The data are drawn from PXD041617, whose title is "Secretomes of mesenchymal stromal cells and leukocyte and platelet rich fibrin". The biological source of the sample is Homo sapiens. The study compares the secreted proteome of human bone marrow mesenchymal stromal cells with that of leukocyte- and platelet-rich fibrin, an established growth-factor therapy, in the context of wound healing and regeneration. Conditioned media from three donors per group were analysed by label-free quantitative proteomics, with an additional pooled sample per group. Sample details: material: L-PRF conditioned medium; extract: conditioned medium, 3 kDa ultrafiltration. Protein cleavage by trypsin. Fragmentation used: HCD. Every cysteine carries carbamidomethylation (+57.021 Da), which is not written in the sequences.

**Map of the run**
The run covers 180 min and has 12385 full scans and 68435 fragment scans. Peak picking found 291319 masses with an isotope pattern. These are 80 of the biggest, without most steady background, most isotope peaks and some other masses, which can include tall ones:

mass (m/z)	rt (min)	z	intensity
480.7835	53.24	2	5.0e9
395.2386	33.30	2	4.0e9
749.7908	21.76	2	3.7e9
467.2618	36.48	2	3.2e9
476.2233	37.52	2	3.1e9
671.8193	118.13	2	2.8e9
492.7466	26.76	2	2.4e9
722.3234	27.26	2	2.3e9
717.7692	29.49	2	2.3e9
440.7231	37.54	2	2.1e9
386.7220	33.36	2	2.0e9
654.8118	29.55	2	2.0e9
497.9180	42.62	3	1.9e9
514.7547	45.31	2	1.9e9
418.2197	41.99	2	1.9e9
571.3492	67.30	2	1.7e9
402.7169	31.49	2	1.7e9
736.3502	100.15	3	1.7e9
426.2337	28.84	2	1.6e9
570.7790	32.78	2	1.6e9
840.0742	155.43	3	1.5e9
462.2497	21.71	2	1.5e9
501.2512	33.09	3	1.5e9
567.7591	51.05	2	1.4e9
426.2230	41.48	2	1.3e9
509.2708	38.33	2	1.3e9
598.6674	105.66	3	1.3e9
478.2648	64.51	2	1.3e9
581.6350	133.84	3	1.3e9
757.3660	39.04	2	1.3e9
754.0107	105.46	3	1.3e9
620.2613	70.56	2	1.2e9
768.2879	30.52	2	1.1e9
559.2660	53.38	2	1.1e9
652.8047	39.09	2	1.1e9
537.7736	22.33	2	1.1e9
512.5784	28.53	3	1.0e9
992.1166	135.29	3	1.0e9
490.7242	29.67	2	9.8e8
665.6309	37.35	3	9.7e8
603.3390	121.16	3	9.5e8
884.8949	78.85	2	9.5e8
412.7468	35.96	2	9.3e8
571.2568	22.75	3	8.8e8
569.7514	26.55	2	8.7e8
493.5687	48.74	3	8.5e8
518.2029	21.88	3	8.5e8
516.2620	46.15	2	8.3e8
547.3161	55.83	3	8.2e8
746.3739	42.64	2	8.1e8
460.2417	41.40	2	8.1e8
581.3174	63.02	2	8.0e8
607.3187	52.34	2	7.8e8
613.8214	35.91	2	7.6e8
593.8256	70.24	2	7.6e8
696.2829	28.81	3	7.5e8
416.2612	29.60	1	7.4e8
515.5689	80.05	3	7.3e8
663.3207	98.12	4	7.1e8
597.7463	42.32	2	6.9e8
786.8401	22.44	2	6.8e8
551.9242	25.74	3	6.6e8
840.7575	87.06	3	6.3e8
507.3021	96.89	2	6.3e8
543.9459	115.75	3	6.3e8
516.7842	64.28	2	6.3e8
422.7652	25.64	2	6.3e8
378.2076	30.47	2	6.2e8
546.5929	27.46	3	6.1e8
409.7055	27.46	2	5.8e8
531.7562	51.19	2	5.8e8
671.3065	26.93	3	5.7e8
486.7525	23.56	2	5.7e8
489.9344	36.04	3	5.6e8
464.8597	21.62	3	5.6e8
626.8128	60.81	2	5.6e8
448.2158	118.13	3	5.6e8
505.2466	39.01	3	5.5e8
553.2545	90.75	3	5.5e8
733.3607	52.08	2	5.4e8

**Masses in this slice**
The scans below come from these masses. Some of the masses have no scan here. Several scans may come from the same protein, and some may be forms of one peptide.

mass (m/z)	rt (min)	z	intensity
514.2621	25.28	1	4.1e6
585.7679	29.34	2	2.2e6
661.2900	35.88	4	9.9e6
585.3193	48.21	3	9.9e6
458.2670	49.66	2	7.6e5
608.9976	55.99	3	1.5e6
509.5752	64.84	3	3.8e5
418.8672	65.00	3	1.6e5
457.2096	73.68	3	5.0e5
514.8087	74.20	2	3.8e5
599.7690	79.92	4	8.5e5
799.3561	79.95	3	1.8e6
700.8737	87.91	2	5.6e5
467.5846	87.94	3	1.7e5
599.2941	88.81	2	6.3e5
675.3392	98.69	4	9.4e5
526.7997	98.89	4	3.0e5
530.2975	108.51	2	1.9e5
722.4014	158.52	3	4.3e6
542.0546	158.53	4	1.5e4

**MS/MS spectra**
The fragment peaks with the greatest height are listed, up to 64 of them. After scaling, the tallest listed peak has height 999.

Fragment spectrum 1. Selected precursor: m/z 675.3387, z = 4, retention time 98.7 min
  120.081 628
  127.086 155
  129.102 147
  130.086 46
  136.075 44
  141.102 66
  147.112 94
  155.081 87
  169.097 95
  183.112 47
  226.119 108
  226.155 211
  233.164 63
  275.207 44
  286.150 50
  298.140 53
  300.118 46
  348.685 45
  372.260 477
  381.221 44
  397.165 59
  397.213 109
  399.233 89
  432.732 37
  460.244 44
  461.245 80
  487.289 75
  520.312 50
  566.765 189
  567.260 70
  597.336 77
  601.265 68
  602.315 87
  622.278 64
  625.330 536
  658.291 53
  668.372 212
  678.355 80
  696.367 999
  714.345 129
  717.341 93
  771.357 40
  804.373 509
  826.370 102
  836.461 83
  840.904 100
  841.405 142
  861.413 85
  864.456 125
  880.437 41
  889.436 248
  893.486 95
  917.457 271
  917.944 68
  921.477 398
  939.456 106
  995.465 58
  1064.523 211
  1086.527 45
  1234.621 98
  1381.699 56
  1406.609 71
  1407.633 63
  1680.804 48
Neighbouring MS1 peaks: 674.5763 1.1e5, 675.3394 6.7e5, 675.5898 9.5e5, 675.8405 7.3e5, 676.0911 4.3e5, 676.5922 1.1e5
Peaks accounted for:
y1 +K 147.112
y2 +K 275.207
y3 +P 372.260
y4 +D 487.289
y5 +D 602.315
y6 +D 717.341
y7 +S 804.373
y8 +L 917.457
y9 +F 1064.523
y11 +GL 1234.621
y12 +F 1381.699
y15 +PSD 1680.804
y15^2 840.904
y16^2 +P 889.436
y17^2 +G 917.944
b2 +ER 286.150
b3 +I 399.233
b5 +PE 625.330
b6 +A 696.367
b6^2 348.685
b7^2 +P 397.213
b8 +A 864.456
b8^2 432.732
b9 +G 921.477
b9^2 461.245
y1-H2O 129.102
y1-NH3 130.086
y16-H2O^2 880.437
b3-H2O 381.221
b6-H2O 678.355
a5 597.336
a6 668.372
a8 836.461
a9 893.486
internal GP-CO 127.086
internal AP-CO 141.102
internal GP 155.081
internal AP 169.097
internal PAG 226.119
internal PK 226.155
internal PEA 298.140
internal PSD 300.118
internal PPSDFG 601.265
Imm-F 120.081
y15^2 iso1 841.405
Possible peptides:
- ERIPEAPAGPPSDFGLFLSDDDPKK	0.99
Protein: Talin-1 (TLN1, Q9Y490)

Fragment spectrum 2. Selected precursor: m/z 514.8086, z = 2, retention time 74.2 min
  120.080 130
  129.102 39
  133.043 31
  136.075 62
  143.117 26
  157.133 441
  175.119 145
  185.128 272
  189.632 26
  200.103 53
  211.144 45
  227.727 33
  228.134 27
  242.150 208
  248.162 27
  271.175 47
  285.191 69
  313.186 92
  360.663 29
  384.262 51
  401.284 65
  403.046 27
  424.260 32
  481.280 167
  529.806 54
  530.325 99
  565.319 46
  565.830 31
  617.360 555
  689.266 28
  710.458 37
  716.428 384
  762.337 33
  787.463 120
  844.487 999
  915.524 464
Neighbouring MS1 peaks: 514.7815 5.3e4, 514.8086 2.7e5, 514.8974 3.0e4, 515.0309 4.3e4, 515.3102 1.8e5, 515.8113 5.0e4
Peaks accounted for:
y1 +R 175.119
y3 +LL 401.284
y4 +E 530.325
y5 +S 617.360
y6 +V 716.428
y7 +A 787.463
y8 +G 844.487
y9 +A 915.524
b2 +LA 185.128
b3 +G 242.150
b4 +A 313.186
y2-NH3 271.175
y3-NH3 384.262
b6-H2O 481.280
a2 157.133
a4 285.191
internal AGA 200.103
internal GAV 228.134
Possible peptides:
- LAGAVSELLR	0.99
Protein: Talin-1 (TLN1, Q9Y490)

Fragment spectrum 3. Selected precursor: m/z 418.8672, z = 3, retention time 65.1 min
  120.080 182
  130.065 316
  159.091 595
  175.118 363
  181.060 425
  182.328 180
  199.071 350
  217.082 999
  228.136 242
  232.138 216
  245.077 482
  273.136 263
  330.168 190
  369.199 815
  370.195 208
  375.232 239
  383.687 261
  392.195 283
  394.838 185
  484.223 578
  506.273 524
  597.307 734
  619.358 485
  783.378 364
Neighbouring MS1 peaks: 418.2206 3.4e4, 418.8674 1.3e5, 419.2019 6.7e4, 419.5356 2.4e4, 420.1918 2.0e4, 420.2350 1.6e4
Peaks accounted for:
y1 +R 175.118
y2 +G 232.138
y3 +H 369.199
y4 +D 484.223
y5 +L 597.307
y6 +W 783.378
y6^2 392.195
b2 +DE 245.077
y6-NH3^2 383.687
a2 217.082
a3 330.168
Imm-W 159.091
Possible peptides:
- DELNWLDHGR	0.99
Protein: Talin-1 (TLN1, Q9Y490)

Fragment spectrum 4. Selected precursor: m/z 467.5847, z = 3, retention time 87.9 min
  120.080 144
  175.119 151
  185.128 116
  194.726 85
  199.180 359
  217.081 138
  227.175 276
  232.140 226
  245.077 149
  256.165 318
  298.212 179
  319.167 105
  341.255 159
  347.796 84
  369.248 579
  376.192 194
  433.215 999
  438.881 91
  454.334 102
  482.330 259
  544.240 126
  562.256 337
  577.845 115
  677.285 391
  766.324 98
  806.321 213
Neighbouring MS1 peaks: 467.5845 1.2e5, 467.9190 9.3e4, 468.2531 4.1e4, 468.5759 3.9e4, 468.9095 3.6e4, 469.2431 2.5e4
Peaks accounted for:
y1 +R 175.119
y2 +G 232.140
y4 +GS 376.192
y5 +G 433.215
y6 +E 562.256
y7 +D 677.285
y8 +E 806.321
b2 +LL 227.175
b3 +A 298.212
b4 +A 369.248
b5 +L 482.330
y6-H2O 544.240
a2 199.180
a4 341.255
a5 454.334
internal LA 185.128
internal ED-CO 217.081
internal ED 245.077
internal LAA 256.165
Possible peptides:
- LLAALLEDEGGSGR	0.99
Protein: Talin-1 (TLN1, Q9Y490)

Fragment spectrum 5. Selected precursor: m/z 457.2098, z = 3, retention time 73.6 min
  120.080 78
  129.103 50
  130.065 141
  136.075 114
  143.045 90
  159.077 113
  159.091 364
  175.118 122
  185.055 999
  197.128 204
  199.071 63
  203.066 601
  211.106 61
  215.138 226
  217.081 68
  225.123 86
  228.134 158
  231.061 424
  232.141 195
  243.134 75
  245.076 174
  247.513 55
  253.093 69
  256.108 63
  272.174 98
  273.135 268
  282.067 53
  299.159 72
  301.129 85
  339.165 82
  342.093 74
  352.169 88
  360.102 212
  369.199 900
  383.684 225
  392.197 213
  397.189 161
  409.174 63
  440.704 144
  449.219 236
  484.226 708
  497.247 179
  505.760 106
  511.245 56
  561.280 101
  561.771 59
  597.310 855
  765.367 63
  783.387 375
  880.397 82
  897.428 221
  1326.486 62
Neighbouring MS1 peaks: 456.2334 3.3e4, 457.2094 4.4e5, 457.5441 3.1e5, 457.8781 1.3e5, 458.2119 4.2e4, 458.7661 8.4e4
Relative to scan 3, this peptide measures about 115.03 Da heavier. The peaks in common include that scan's y1, y2, y3, y4, y5, y6 and y6^2. Moved by the same mass: that scan's b2 to 360.102 (b3 here).
Peaks accounted for:
y1 +R 175.118
y2 +G 232.141
y3 +H 369.199
y4 +D 484.226
y5 +L 597.310
y5^2 299.159
y6 +W 783.387
y6^2 392.197
y7 +N 897.428
y7^2 449.219
y8^2 +L 505.760
b2 +DD 231.061
b3 +E 360.102
y3-NH3 352.169
y6-NH3^2 383.684
y7-NH3 880.397
y7-NH3^2 440.704
y8-NH3^2 497.247
y9-H2O^2 561.280
y9-NH3^2 561.771
b3-H2O 342.093
a2 203.066
internal EL-CO 215.138
internal DE-CO 217.081
internal EL-H2O 225.123
internal LN 228.134
internal EL 243.134
internal DE 245.076
internal DH 253.093
internal NW-CO 273.135
internal NW 301.129
Imm-W 159.091
Possible peptides:
- DDELNWLDHGR	0.99
Protein: Talin-1 (TLN1, Q9Y490)

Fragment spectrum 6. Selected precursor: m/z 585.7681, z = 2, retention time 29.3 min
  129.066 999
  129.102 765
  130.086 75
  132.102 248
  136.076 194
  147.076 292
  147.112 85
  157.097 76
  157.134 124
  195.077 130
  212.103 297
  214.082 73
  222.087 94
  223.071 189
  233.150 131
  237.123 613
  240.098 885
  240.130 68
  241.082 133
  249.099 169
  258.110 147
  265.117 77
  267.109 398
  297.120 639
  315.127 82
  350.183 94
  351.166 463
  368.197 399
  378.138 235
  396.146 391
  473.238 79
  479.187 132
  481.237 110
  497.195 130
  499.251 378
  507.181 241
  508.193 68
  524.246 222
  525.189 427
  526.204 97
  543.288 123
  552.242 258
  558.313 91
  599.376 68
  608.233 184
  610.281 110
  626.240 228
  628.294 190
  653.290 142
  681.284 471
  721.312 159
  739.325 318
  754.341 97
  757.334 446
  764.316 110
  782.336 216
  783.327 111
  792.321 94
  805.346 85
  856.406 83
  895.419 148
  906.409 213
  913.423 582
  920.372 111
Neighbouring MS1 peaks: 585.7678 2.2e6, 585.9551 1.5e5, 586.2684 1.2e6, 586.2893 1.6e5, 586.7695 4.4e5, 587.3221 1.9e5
Peaks accounted for:
y1 +L 132.102
y2 +T 233.150
y4 +HE 499.251
y5 +E 628.294
y6 +E 757.334
y7 +V 856.406
y8 +G 913.423
b2 +EQ 258.110
b3 +G 315.127
y4-H2O 481.237
y5-H2O 610.281
y6-H2O 739.325
y8-H2O 895.419
b2-H2O 240.098
b2-NH3 241.082
b3-H2O 297.120
b7-NH3 792.321
b8-H2O 920.372
internal EHET 497.195
internal EEHE 525.189
Possible peptides:
- EQGVEEHETL	0.99
Protein: Talin-1 (TLN1, Q9Y490)

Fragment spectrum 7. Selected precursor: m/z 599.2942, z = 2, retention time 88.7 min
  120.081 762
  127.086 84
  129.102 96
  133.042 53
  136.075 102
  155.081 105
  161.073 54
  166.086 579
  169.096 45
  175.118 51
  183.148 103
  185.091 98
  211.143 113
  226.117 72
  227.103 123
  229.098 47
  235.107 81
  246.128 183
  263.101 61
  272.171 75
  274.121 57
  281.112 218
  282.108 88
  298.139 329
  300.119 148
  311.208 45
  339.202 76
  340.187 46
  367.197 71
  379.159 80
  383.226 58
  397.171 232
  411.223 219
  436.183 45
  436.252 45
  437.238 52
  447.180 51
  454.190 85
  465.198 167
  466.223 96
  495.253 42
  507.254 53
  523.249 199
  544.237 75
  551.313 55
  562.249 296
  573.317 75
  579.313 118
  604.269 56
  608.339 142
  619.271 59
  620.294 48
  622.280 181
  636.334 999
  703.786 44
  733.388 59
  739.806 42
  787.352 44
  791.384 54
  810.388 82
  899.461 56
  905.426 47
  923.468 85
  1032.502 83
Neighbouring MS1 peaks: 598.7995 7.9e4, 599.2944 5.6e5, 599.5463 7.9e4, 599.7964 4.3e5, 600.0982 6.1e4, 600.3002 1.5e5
Peaks accounted for:
y1 +F 166.086
y2 +D 281.112
y4 +PS 465.198
y5 +P 562.249
y6 +G 619.271
b2 +IP 211.143
b3 +E 340.187
b4 +A 411.223
b6 +PA 579.313
b7 +G 636.334
b8 +P 733.388
b11 +PSD 1032.502
y2-H2O 263.101
y5-H2O 544.237
b10-H2O 899.461
a2 183.148
a4 383.226
a7 608.339
internal GP-CO 127.086
internal GP 155.081
internal AP 169.096
internal PS 185.091
internal PAG 226.117
internal PE 227.103
internal PSD-H2O 282.108
internal PEA 298.139
internal PSD 300.119
internal PPSD 397.171
internal PAGPPS 507.254
internal PEAPAG 523.249
Imm-F 120.081
Possible peptides:
- IPEAPAGPPSDF	0.99
Protein: Talin-1 (TLN1, Q9Y490)

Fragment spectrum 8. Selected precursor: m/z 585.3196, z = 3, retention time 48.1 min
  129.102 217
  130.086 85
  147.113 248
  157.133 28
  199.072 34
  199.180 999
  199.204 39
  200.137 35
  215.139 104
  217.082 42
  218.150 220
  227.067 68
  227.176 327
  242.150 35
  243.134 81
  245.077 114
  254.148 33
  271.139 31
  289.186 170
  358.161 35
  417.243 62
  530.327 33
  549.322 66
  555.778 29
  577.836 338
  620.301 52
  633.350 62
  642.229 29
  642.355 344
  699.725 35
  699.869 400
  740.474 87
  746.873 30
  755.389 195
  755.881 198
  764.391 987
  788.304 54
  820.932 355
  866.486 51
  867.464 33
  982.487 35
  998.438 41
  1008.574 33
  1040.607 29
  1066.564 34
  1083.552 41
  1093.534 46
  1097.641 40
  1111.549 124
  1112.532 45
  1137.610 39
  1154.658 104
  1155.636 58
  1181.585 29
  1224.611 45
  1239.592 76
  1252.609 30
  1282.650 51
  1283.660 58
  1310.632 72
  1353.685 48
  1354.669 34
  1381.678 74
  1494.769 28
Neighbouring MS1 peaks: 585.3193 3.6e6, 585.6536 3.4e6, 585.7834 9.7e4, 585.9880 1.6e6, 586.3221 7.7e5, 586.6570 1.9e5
Peaks accounted for:
y1 +K 147.113
y2 +A 218.150
y3 +A 289.186
y4 +Q 417.243
y5 +L 530.327
y7 +PL 740.474
y10 +SGR 1040.607
y11 +G 1097.641
y11^2 549.322
y12 +G 1154.658
y12^2 577.836
y13^2 +E 642.355
y14^2 +D 699.869
y15^2 +E 764.391
y16^2 +L 820.932
b2 +LL 227.176
b11 1111.549
b12 +L 1224.611
y1-H2O 129.102
y1-NH3 130.086
y2-H2O 200.137
y13-H2O^2 633.350
y15-H2O^2 755.389
y15-NH3^2 755.881
b11-H2O 1093.534
a2 199.180
internal LE-CO 215.139
internal ED-CO 217.082
internal ED-H2O 227.067
internal LQ 242.150
internal LE 243.134
internal ED 245.077
internal QAA 271.139
internal LED 358.161
Possible peptides:
- LLEDEGGSGRPLLQAAK	0.99
Protein: Talin-1 (TLN1, Q9Y490)

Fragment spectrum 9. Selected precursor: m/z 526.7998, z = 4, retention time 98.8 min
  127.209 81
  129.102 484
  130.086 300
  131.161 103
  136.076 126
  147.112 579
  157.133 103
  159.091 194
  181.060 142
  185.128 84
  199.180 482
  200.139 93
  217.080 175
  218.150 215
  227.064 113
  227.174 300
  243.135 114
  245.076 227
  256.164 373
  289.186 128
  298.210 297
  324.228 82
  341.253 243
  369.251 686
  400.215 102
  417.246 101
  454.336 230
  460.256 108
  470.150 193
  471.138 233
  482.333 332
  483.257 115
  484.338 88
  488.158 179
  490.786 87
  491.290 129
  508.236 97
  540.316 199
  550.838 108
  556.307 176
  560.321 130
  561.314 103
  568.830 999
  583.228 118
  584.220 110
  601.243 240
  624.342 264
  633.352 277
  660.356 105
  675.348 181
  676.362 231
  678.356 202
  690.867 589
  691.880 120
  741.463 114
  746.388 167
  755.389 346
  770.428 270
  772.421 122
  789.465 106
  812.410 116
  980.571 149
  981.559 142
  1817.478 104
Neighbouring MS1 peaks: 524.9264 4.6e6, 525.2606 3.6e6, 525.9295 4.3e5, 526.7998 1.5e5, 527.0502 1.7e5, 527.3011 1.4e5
Compared with scan 8, this peptide measures about 350.23 Da heavier. Recurring here: scan 8's b2, y1, y2, y3 and y4.
Peaks accounted for:
y1 +K 147.112
y2 +A 218.150
y3 +A 289.186
y4 +Q 417.246
y11^2 540.316
y12^2 +G 568.830
y13^2 +E 633.352
y14^2 +D 690.867
y15^2 +E 755.389
b2 +LL 227.174
b3 +A 298.210
b4 +A 369.251
b5 +L 482.333
y1-H2O 129.102
y1-NH3 130.086
y2-H2O 200.139
y4-NH3 400.215
y12-NH3^2 560.321
y13-H2O^2 624.342
y15-H2O^2 746.388
a2 199.180
a4 341.253
a5 454.336
internal LA-CO 157.133
internal LA 185.128
internal ED-CO 217.080
internal ED-H2O 227.064
internal LE 243.135
internal ED 245.076
internal LAA 256.164
internal PLL 324.228
Possible peptides:
- LLAALLEDEGGS[Dehydrated]GRPLLQAAK	0.80
Protein: Talin-1 (TLN1, Q9Y490), if the peptide is right

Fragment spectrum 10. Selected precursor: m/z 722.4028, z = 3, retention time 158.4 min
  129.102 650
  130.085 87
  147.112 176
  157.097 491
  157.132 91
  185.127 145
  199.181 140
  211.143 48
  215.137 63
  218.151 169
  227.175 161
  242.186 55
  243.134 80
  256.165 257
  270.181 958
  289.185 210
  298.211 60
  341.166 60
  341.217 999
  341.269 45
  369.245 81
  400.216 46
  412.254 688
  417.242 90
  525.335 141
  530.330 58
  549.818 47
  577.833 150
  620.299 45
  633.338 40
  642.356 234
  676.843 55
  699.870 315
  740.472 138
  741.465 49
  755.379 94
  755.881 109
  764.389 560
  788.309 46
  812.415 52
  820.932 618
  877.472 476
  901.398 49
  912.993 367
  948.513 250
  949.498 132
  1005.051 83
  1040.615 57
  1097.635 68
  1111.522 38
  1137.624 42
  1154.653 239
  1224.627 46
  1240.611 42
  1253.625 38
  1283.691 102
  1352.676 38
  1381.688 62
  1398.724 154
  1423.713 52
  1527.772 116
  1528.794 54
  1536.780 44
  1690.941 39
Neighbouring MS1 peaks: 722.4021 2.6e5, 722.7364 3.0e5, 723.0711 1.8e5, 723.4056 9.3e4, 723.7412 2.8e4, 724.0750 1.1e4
Relative to scan 8, the neutral mass is about 411.25 Da heavier. Recurring here: that scan's y10, y11, y12, y12^2, y13^2, y14^2, y15^2 and y16^2.
Peaks accounted for:
y1 +K 147.112
y2 +A 218.151
y3 +A 289.185
y4 +Q 417.242
y5 +L 530.330
y7 +PL 740.472
y10 +SGR 1040.615
y11 +G 1097.635
y12 +G 1154.653
y12^2 577.833
y13 +E 1283.691
y13^2 642.356
y14 +D 1398.724
y14^2 699.870
y15 +E 1527.772
y15^2 764.389
y16^2 +L 820.932
y17^2 +L 877.472
y18^2 +A 912.993
y19^2 +A 948.513
y20^2 +L 1005.051
b1 +[Carbamyl]-L 157.097
b2 +L 270.181
b3 +A 341.217
b4 +A 412.254
b5 +L 525.335
y1-NH3 130.085
y4-NH3 400.216
y12-NH3 1137.624
y14-NH3 1381.688
y15-H2O^2 755.379
y15-NH3^2 755.881
y16-NH3^2 812.415
a1 129.102
a2 242.186
internal LA-CO 157.132
internal LA 185.127
internal LL-CO 199.181
internal PL 211.143
internal LE-CO 215.137
internal LL 227.175
internal LE 243.134
internal LAA 256.165
internal ALL 298.211
Possible peptides:
- [Carbamyl]-LLAALLEDEGGSGRPLLQAAK	0.90
Protein: Talin-1 (TLN1, Q9Y490)

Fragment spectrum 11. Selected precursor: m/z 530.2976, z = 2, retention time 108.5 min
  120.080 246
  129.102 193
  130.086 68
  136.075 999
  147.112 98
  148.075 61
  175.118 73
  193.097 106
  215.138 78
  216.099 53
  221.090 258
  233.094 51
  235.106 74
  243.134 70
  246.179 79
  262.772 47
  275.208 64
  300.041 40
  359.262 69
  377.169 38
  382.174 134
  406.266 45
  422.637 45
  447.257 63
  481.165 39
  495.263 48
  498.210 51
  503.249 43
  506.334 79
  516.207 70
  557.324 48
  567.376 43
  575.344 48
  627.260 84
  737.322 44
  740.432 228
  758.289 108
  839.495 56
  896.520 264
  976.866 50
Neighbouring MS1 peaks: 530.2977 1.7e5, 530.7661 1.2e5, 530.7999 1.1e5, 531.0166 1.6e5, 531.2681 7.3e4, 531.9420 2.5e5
Peaks accounted for:
y1 +K 147.112
y2 +V 246.179
y3 +L 359.262
y4 +F 506.334
y6 +SF 740.432
y7 +V 839.495
y8 +G 896.520
b2 +YG 221.090
y1-H2O 129.102
y1-NH3 130.086
a2 193.097
internal SF 235.106
internal SFF 382.174
Imm-F 120.080
Imm-Y 136.075
Possible peptides:
- YGVSFFLVK	0.99
Protein: Talin-1 (TLN1, Q9Y490) (or a close relative)

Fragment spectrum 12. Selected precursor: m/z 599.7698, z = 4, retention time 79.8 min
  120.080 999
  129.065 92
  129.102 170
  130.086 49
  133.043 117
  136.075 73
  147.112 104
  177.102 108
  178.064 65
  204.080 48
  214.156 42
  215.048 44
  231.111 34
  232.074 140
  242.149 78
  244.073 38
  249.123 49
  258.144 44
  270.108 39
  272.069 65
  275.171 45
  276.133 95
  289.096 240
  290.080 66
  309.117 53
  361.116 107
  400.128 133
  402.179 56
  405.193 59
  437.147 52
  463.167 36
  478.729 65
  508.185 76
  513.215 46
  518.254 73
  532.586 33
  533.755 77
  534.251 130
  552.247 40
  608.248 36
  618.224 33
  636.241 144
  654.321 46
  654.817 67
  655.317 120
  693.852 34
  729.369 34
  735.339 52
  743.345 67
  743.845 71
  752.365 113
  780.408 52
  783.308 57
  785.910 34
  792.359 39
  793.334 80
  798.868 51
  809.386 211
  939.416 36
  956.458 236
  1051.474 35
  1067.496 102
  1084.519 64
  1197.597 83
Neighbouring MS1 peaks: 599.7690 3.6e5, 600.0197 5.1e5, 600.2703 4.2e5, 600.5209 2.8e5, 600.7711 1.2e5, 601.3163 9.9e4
Peaks accounted for:
y1 +K 147.112
y2 +Q 275.171
y4 +NE 518.254
y5 +H 655.317
y6 +P 752.365
y7 +G 809.386
y7^2 405.193
y8 +F 956.458
y8^2 478.729
y9 +Q 1084.519
y10 +I 1197.597
y12^2 +CQ 743.345
b2 +AC 232.074
b3 +E 361.116
b4 +F 508.185
b6 +AG 636.241
b7 +F 783.308
y1-H2O 129.102
y1-NH3 130.086
y2-NH3 258.144
y6-NH3 735.339
y7-NH3 792.359
y9-H2O^2 533.755
y9-NH3^2 534.251
y11-H2O^2 654.321
y11-NH3^2 654.817
y13-NH3^2 798.868
a2 204.080
a6 608.248
internal AG 129.065
internal QI-CO 214.156
internal QI 242.149
internal CE-H2O 272.069
internal FQ 276.133
internal QC 289.096
internal CE 290.080
internal CQI 402.179
internal CEF 437.147
Imm-F 120.080
Imm-C(cam) 133.043
y12^2 iso1 743.845
Possible peptides:
- ACEFAGFQCQIQFGPHNEQK	0.99
Protein: Talin-1 (TLN1, Q9Y490)

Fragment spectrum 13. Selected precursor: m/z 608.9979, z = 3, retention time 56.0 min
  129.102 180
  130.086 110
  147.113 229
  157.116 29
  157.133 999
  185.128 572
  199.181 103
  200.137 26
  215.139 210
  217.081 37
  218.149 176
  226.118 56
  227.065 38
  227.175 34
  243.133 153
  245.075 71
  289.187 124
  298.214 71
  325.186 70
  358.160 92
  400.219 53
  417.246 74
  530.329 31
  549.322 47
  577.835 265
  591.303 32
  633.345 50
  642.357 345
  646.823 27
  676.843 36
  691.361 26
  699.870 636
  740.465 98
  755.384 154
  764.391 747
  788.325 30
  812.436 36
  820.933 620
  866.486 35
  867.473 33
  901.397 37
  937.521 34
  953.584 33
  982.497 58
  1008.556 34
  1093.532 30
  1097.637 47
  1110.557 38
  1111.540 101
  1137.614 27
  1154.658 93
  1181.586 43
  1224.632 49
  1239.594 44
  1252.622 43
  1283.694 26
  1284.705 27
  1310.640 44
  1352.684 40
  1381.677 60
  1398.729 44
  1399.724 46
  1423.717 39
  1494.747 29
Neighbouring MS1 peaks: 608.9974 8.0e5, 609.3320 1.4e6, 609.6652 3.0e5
Against scan 8, the neutral mass is about 71.03 Da heavier. Shared peaks include scan 8's y11, y11^2, y12, y12^2, y13^2, y14^2, y15^2 and y16^2. Shifted by that mass: that scan's b2 to 298.214 (b3 here).
Peaks accounted for:
y1 +K 147.113
y2 +A 218.149
y3 +A 289.187
y4 +Q 417.246
y5 +L 530.329
y7 +PL 740.465
y9 +GR 953.584
y11 +GS 1097.637
y11^2 549.322
y12 +G 1154.658
y12^2 577.835
y13 +E 1283.694
y13^2 642.357
y14 +D 1398.729
y14^2 699.870
y15^2 +E 764.391
y16^2 +L 820.933
b2 +AL 185.128
b3 +L 298.214
y1-H2O 129.102
y1-NH3 130.086
y2-H2O 200.137
y4-NH3 400.219
y13-H2O^2 633.345
y14-NH3^2 691.361
y15-H2O^2 755.384
a2 157.133
internal LL-CO 199.181
internal LE-CO 215.139
internal ED-CO 217.081
internal ED-H2O 227.065
internal LL 227.175
internal LE 243.133
internal ED 245.075
internal LED 358.160
y13 iso1 1284.705
y14 iso1 1399.724
Possible peptides:
- ALLEDEGGSGRPLLQAAK	0.99
Protein: Talin-1 (TLN1, Q9Y490)

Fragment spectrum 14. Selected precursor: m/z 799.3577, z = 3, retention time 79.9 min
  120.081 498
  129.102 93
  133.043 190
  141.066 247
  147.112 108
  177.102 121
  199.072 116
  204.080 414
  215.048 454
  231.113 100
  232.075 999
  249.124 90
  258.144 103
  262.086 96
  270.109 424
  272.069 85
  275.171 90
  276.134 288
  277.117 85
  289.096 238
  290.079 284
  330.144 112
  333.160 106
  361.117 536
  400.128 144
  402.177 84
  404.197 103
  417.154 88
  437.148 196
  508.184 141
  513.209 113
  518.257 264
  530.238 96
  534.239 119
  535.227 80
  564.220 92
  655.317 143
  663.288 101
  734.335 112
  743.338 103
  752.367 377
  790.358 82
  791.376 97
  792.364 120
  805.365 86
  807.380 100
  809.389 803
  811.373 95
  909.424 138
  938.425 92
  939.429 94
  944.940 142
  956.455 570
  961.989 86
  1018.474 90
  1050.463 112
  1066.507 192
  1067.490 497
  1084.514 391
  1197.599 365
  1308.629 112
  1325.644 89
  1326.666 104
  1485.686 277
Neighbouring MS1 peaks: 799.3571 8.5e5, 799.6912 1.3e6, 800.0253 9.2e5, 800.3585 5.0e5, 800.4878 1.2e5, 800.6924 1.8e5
Same neutral mass as scan 12, at another charge and at about the same time. The peaks in common include scan 12's y2, y4, y5, y6, y7, y8, y9 and y10.
Peaks accounted for:
y1 +K 147.112
y2 +Q 275.171
y4 +NE 518.257
y5 +H 655.317
y6 +P 752.367
y7 +G 809.389
y8 +F 956.455
y9 +Q 1084.514
y10 +I 1197.599
y12 +CQ 1485.686
y13^2 +Q 807.380
y15^2 +GF 909.424
y16^2 +A 944.940
y17^2 +F 1018.474
b2 +AC 232.075
b3 +E 361.117
b4 +F 508.184
y1-H2O 129.102
y2-NH3 258.144
y7-H2O 791.376
y7-NH3 792.364
y8-NH3 939.429
y9-H2O 1066.507
y9-NH3 1067.490
y11-NH3 1308.629
a2 204.080
internal EF-CO 249.124
internal CE-CO 262.086
internal CE-H2O 272.069
internal FQ 276.134
internal EF 277.117
internal QC 289.096
internal CE 290.079
internal CQI 402.177
internal QCQ 417.154
internal CEF 437.148
internal QCQI 530.238
internal FQCQ 564.220
Imm-F 120.081
Imm-C(cam) 133.043
Possible peptides:
- ACEFAGFQCQIQFGPHNEQK	0.99
Protein: Talin-1 (TLN1, Q9Y490)

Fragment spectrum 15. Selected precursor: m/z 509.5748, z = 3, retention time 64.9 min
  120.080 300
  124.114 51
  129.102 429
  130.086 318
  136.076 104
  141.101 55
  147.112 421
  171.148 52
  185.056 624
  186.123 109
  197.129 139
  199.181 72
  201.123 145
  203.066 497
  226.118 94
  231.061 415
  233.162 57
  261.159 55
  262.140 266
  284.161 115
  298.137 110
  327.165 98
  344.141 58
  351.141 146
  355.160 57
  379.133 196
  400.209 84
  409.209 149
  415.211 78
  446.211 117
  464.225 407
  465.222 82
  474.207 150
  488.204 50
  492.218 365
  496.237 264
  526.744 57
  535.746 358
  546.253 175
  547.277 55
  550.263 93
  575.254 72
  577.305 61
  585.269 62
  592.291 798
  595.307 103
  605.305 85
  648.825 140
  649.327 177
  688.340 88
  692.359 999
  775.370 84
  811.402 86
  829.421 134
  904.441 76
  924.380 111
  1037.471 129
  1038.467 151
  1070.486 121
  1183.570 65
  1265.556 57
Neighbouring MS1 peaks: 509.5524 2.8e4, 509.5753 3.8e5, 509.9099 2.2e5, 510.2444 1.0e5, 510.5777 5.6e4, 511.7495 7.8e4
Peaks accounted for:
y1 +K 147.112
y2 +D 262.140
y3 +F 409.209
y4 +S 496.237
y5 +V 595.307
y6 +P 692.359
y7 +H 829.421
y7^2 415.211
y10 +N[Ammonia-loss]GS 1070.486
y10^2 535.746
y11 +L 1183.570
y11^2 592.291
y12^2 +I 648.825
b2 +DD 231.061
b3 +I 344.141
b12 1265.556
y1-H2O 129.102
y1-NH3 130.086
y5-H2O 577.305
y7-H2O 811.402
y10-H2O^2 526.744
a2 203.066
internal PV 197.129
internal PVS 284.161
internal LN[Ammonia-loss]GS 355.160
internal N[Ammonia-loss]GSH 379.133
internal PVSFD 546.253
Imm-F 120.080
y12^2 iso1 649.327
Possible peptides:
- DDILN[Ammonia-loss]GSHPVSFDK	0.70
Protein: Talin-1 (TLN1, Q9Y490), if the peptide is right

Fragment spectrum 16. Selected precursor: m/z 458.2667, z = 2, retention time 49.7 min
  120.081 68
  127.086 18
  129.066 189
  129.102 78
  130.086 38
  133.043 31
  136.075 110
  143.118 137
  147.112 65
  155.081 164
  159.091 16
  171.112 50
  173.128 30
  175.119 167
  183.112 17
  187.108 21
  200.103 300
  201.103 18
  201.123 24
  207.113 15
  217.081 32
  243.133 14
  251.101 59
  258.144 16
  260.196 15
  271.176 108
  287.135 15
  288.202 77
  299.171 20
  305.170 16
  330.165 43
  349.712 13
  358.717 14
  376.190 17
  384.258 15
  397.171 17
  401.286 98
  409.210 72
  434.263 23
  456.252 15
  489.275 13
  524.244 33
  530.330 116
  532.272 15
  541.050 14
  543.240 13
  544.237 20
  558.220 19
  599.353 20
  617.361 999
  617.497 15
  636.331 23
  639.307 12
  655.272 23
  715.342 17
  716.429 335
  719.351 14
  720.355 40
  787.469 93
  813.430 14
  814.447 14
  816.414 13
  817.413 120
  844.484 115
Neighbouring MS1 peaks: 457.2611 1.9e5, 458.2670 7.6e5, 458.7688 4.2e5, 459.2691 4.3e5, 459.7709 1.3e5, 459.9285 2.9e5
Against scan 2, the neutral mass is about 113.08 Da lighter. Recurring here: that scan's y1, y3, y4, y5, y6, y7 and y8. Moved by the same mass: scan 2's b3 to 129.066 (b2 here), b4 to 200.103 (b3 here).
Peaks accounted for:
y1 +R 175.119
y2 +L 288.202
y3 +L 401.286
y4 +E 530.330
y5 +S 617.361
y6 +V 716.429
y6^2 358.717
y7 +A 787.469
y8 +G 844.484
b2 +AG 129.066
b3 +A 200.103
b4 +V 299.171
y2-NH3 271.176
y3-NH3 384.258
y5-H2O 599.353
y6-H2O^2 349.712
internal AV-CO 143.118
internal AV 171.112
internal VS 187.108
internal SE 217.081
internal EL 243.133
internal AVS 258.144
internal SEL 330.165
Possible peptides:
- AGAVSELLR	0.99
Protein: Talin-1 (TLN1, Q9Y490)

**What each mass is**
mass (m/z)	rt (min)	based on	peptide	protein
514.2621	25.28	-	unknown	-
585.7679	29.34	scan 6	EQGVEEHETL	TLN1
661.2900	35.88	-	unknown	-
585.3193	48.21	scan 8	LLEDEGGSGRPLLQAAK	TLN1
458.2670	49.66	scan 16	AGAVSELLR	TLN1
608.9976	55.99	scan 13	ALLEDEGGSGRPLLQAAK	TLN1
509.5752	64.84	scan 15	DDILN[Ammonia-loss]GSHPVSFDK (uncertain)	TLN1, if the peptide is right
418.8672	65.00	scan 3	DELNWLDHGR	TLN1
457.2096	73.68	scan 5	DDELNWLDHGR	TLN1
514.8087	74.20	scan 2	LAGAVSELLR	TLN1
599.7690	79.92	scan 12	ACEFAGFQCQIQFGPHNEQK	TLN1
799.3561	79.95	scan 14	ACEFAGFQCQIQFGPHNEQK	TLN1
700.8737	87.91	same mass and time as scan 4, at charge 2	LLAALLEDEGGSGR	TLN1
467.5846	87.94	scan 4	LLAALLEDEGGSGR	TLN1
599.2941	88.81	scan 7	IPEAPAGPPSDF	TLN1
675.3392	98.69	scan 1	ERIPEAPAGPPSDFGLFLSDDDPKK	TLN1
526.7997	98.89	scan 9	LLAALLEDEGGS[Dehydrated]GRPLLQAAK (uncertain)	TLN1, if the peptide is right
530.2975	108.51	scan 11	YGVSFFLVK	TLN1 (or a close relative)
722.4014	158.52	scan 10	[Carbamyl]-LLAALLEDEGGSGRPLLQAAK	TLN1
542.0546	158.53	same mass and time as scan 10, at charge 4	[Carbamyl]-LLAALLEDEGGSGRPLLQAAK	TLN1

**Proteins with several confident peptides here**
- Scans 1, 2, 3, 4, 5, 6, 7, 8, 10, 11, 12, 13, 14 and 16: 13 peptides of Talin-1 (TLN1, Q9Y490). These scans cover residues 34-58, 168-178, 182-191, 235-254, 308-316, 593-613 and 615-624 of its 2541 residues. 1 of the peptides could also come from a close relative. Scans 9 and 15 may belong here too.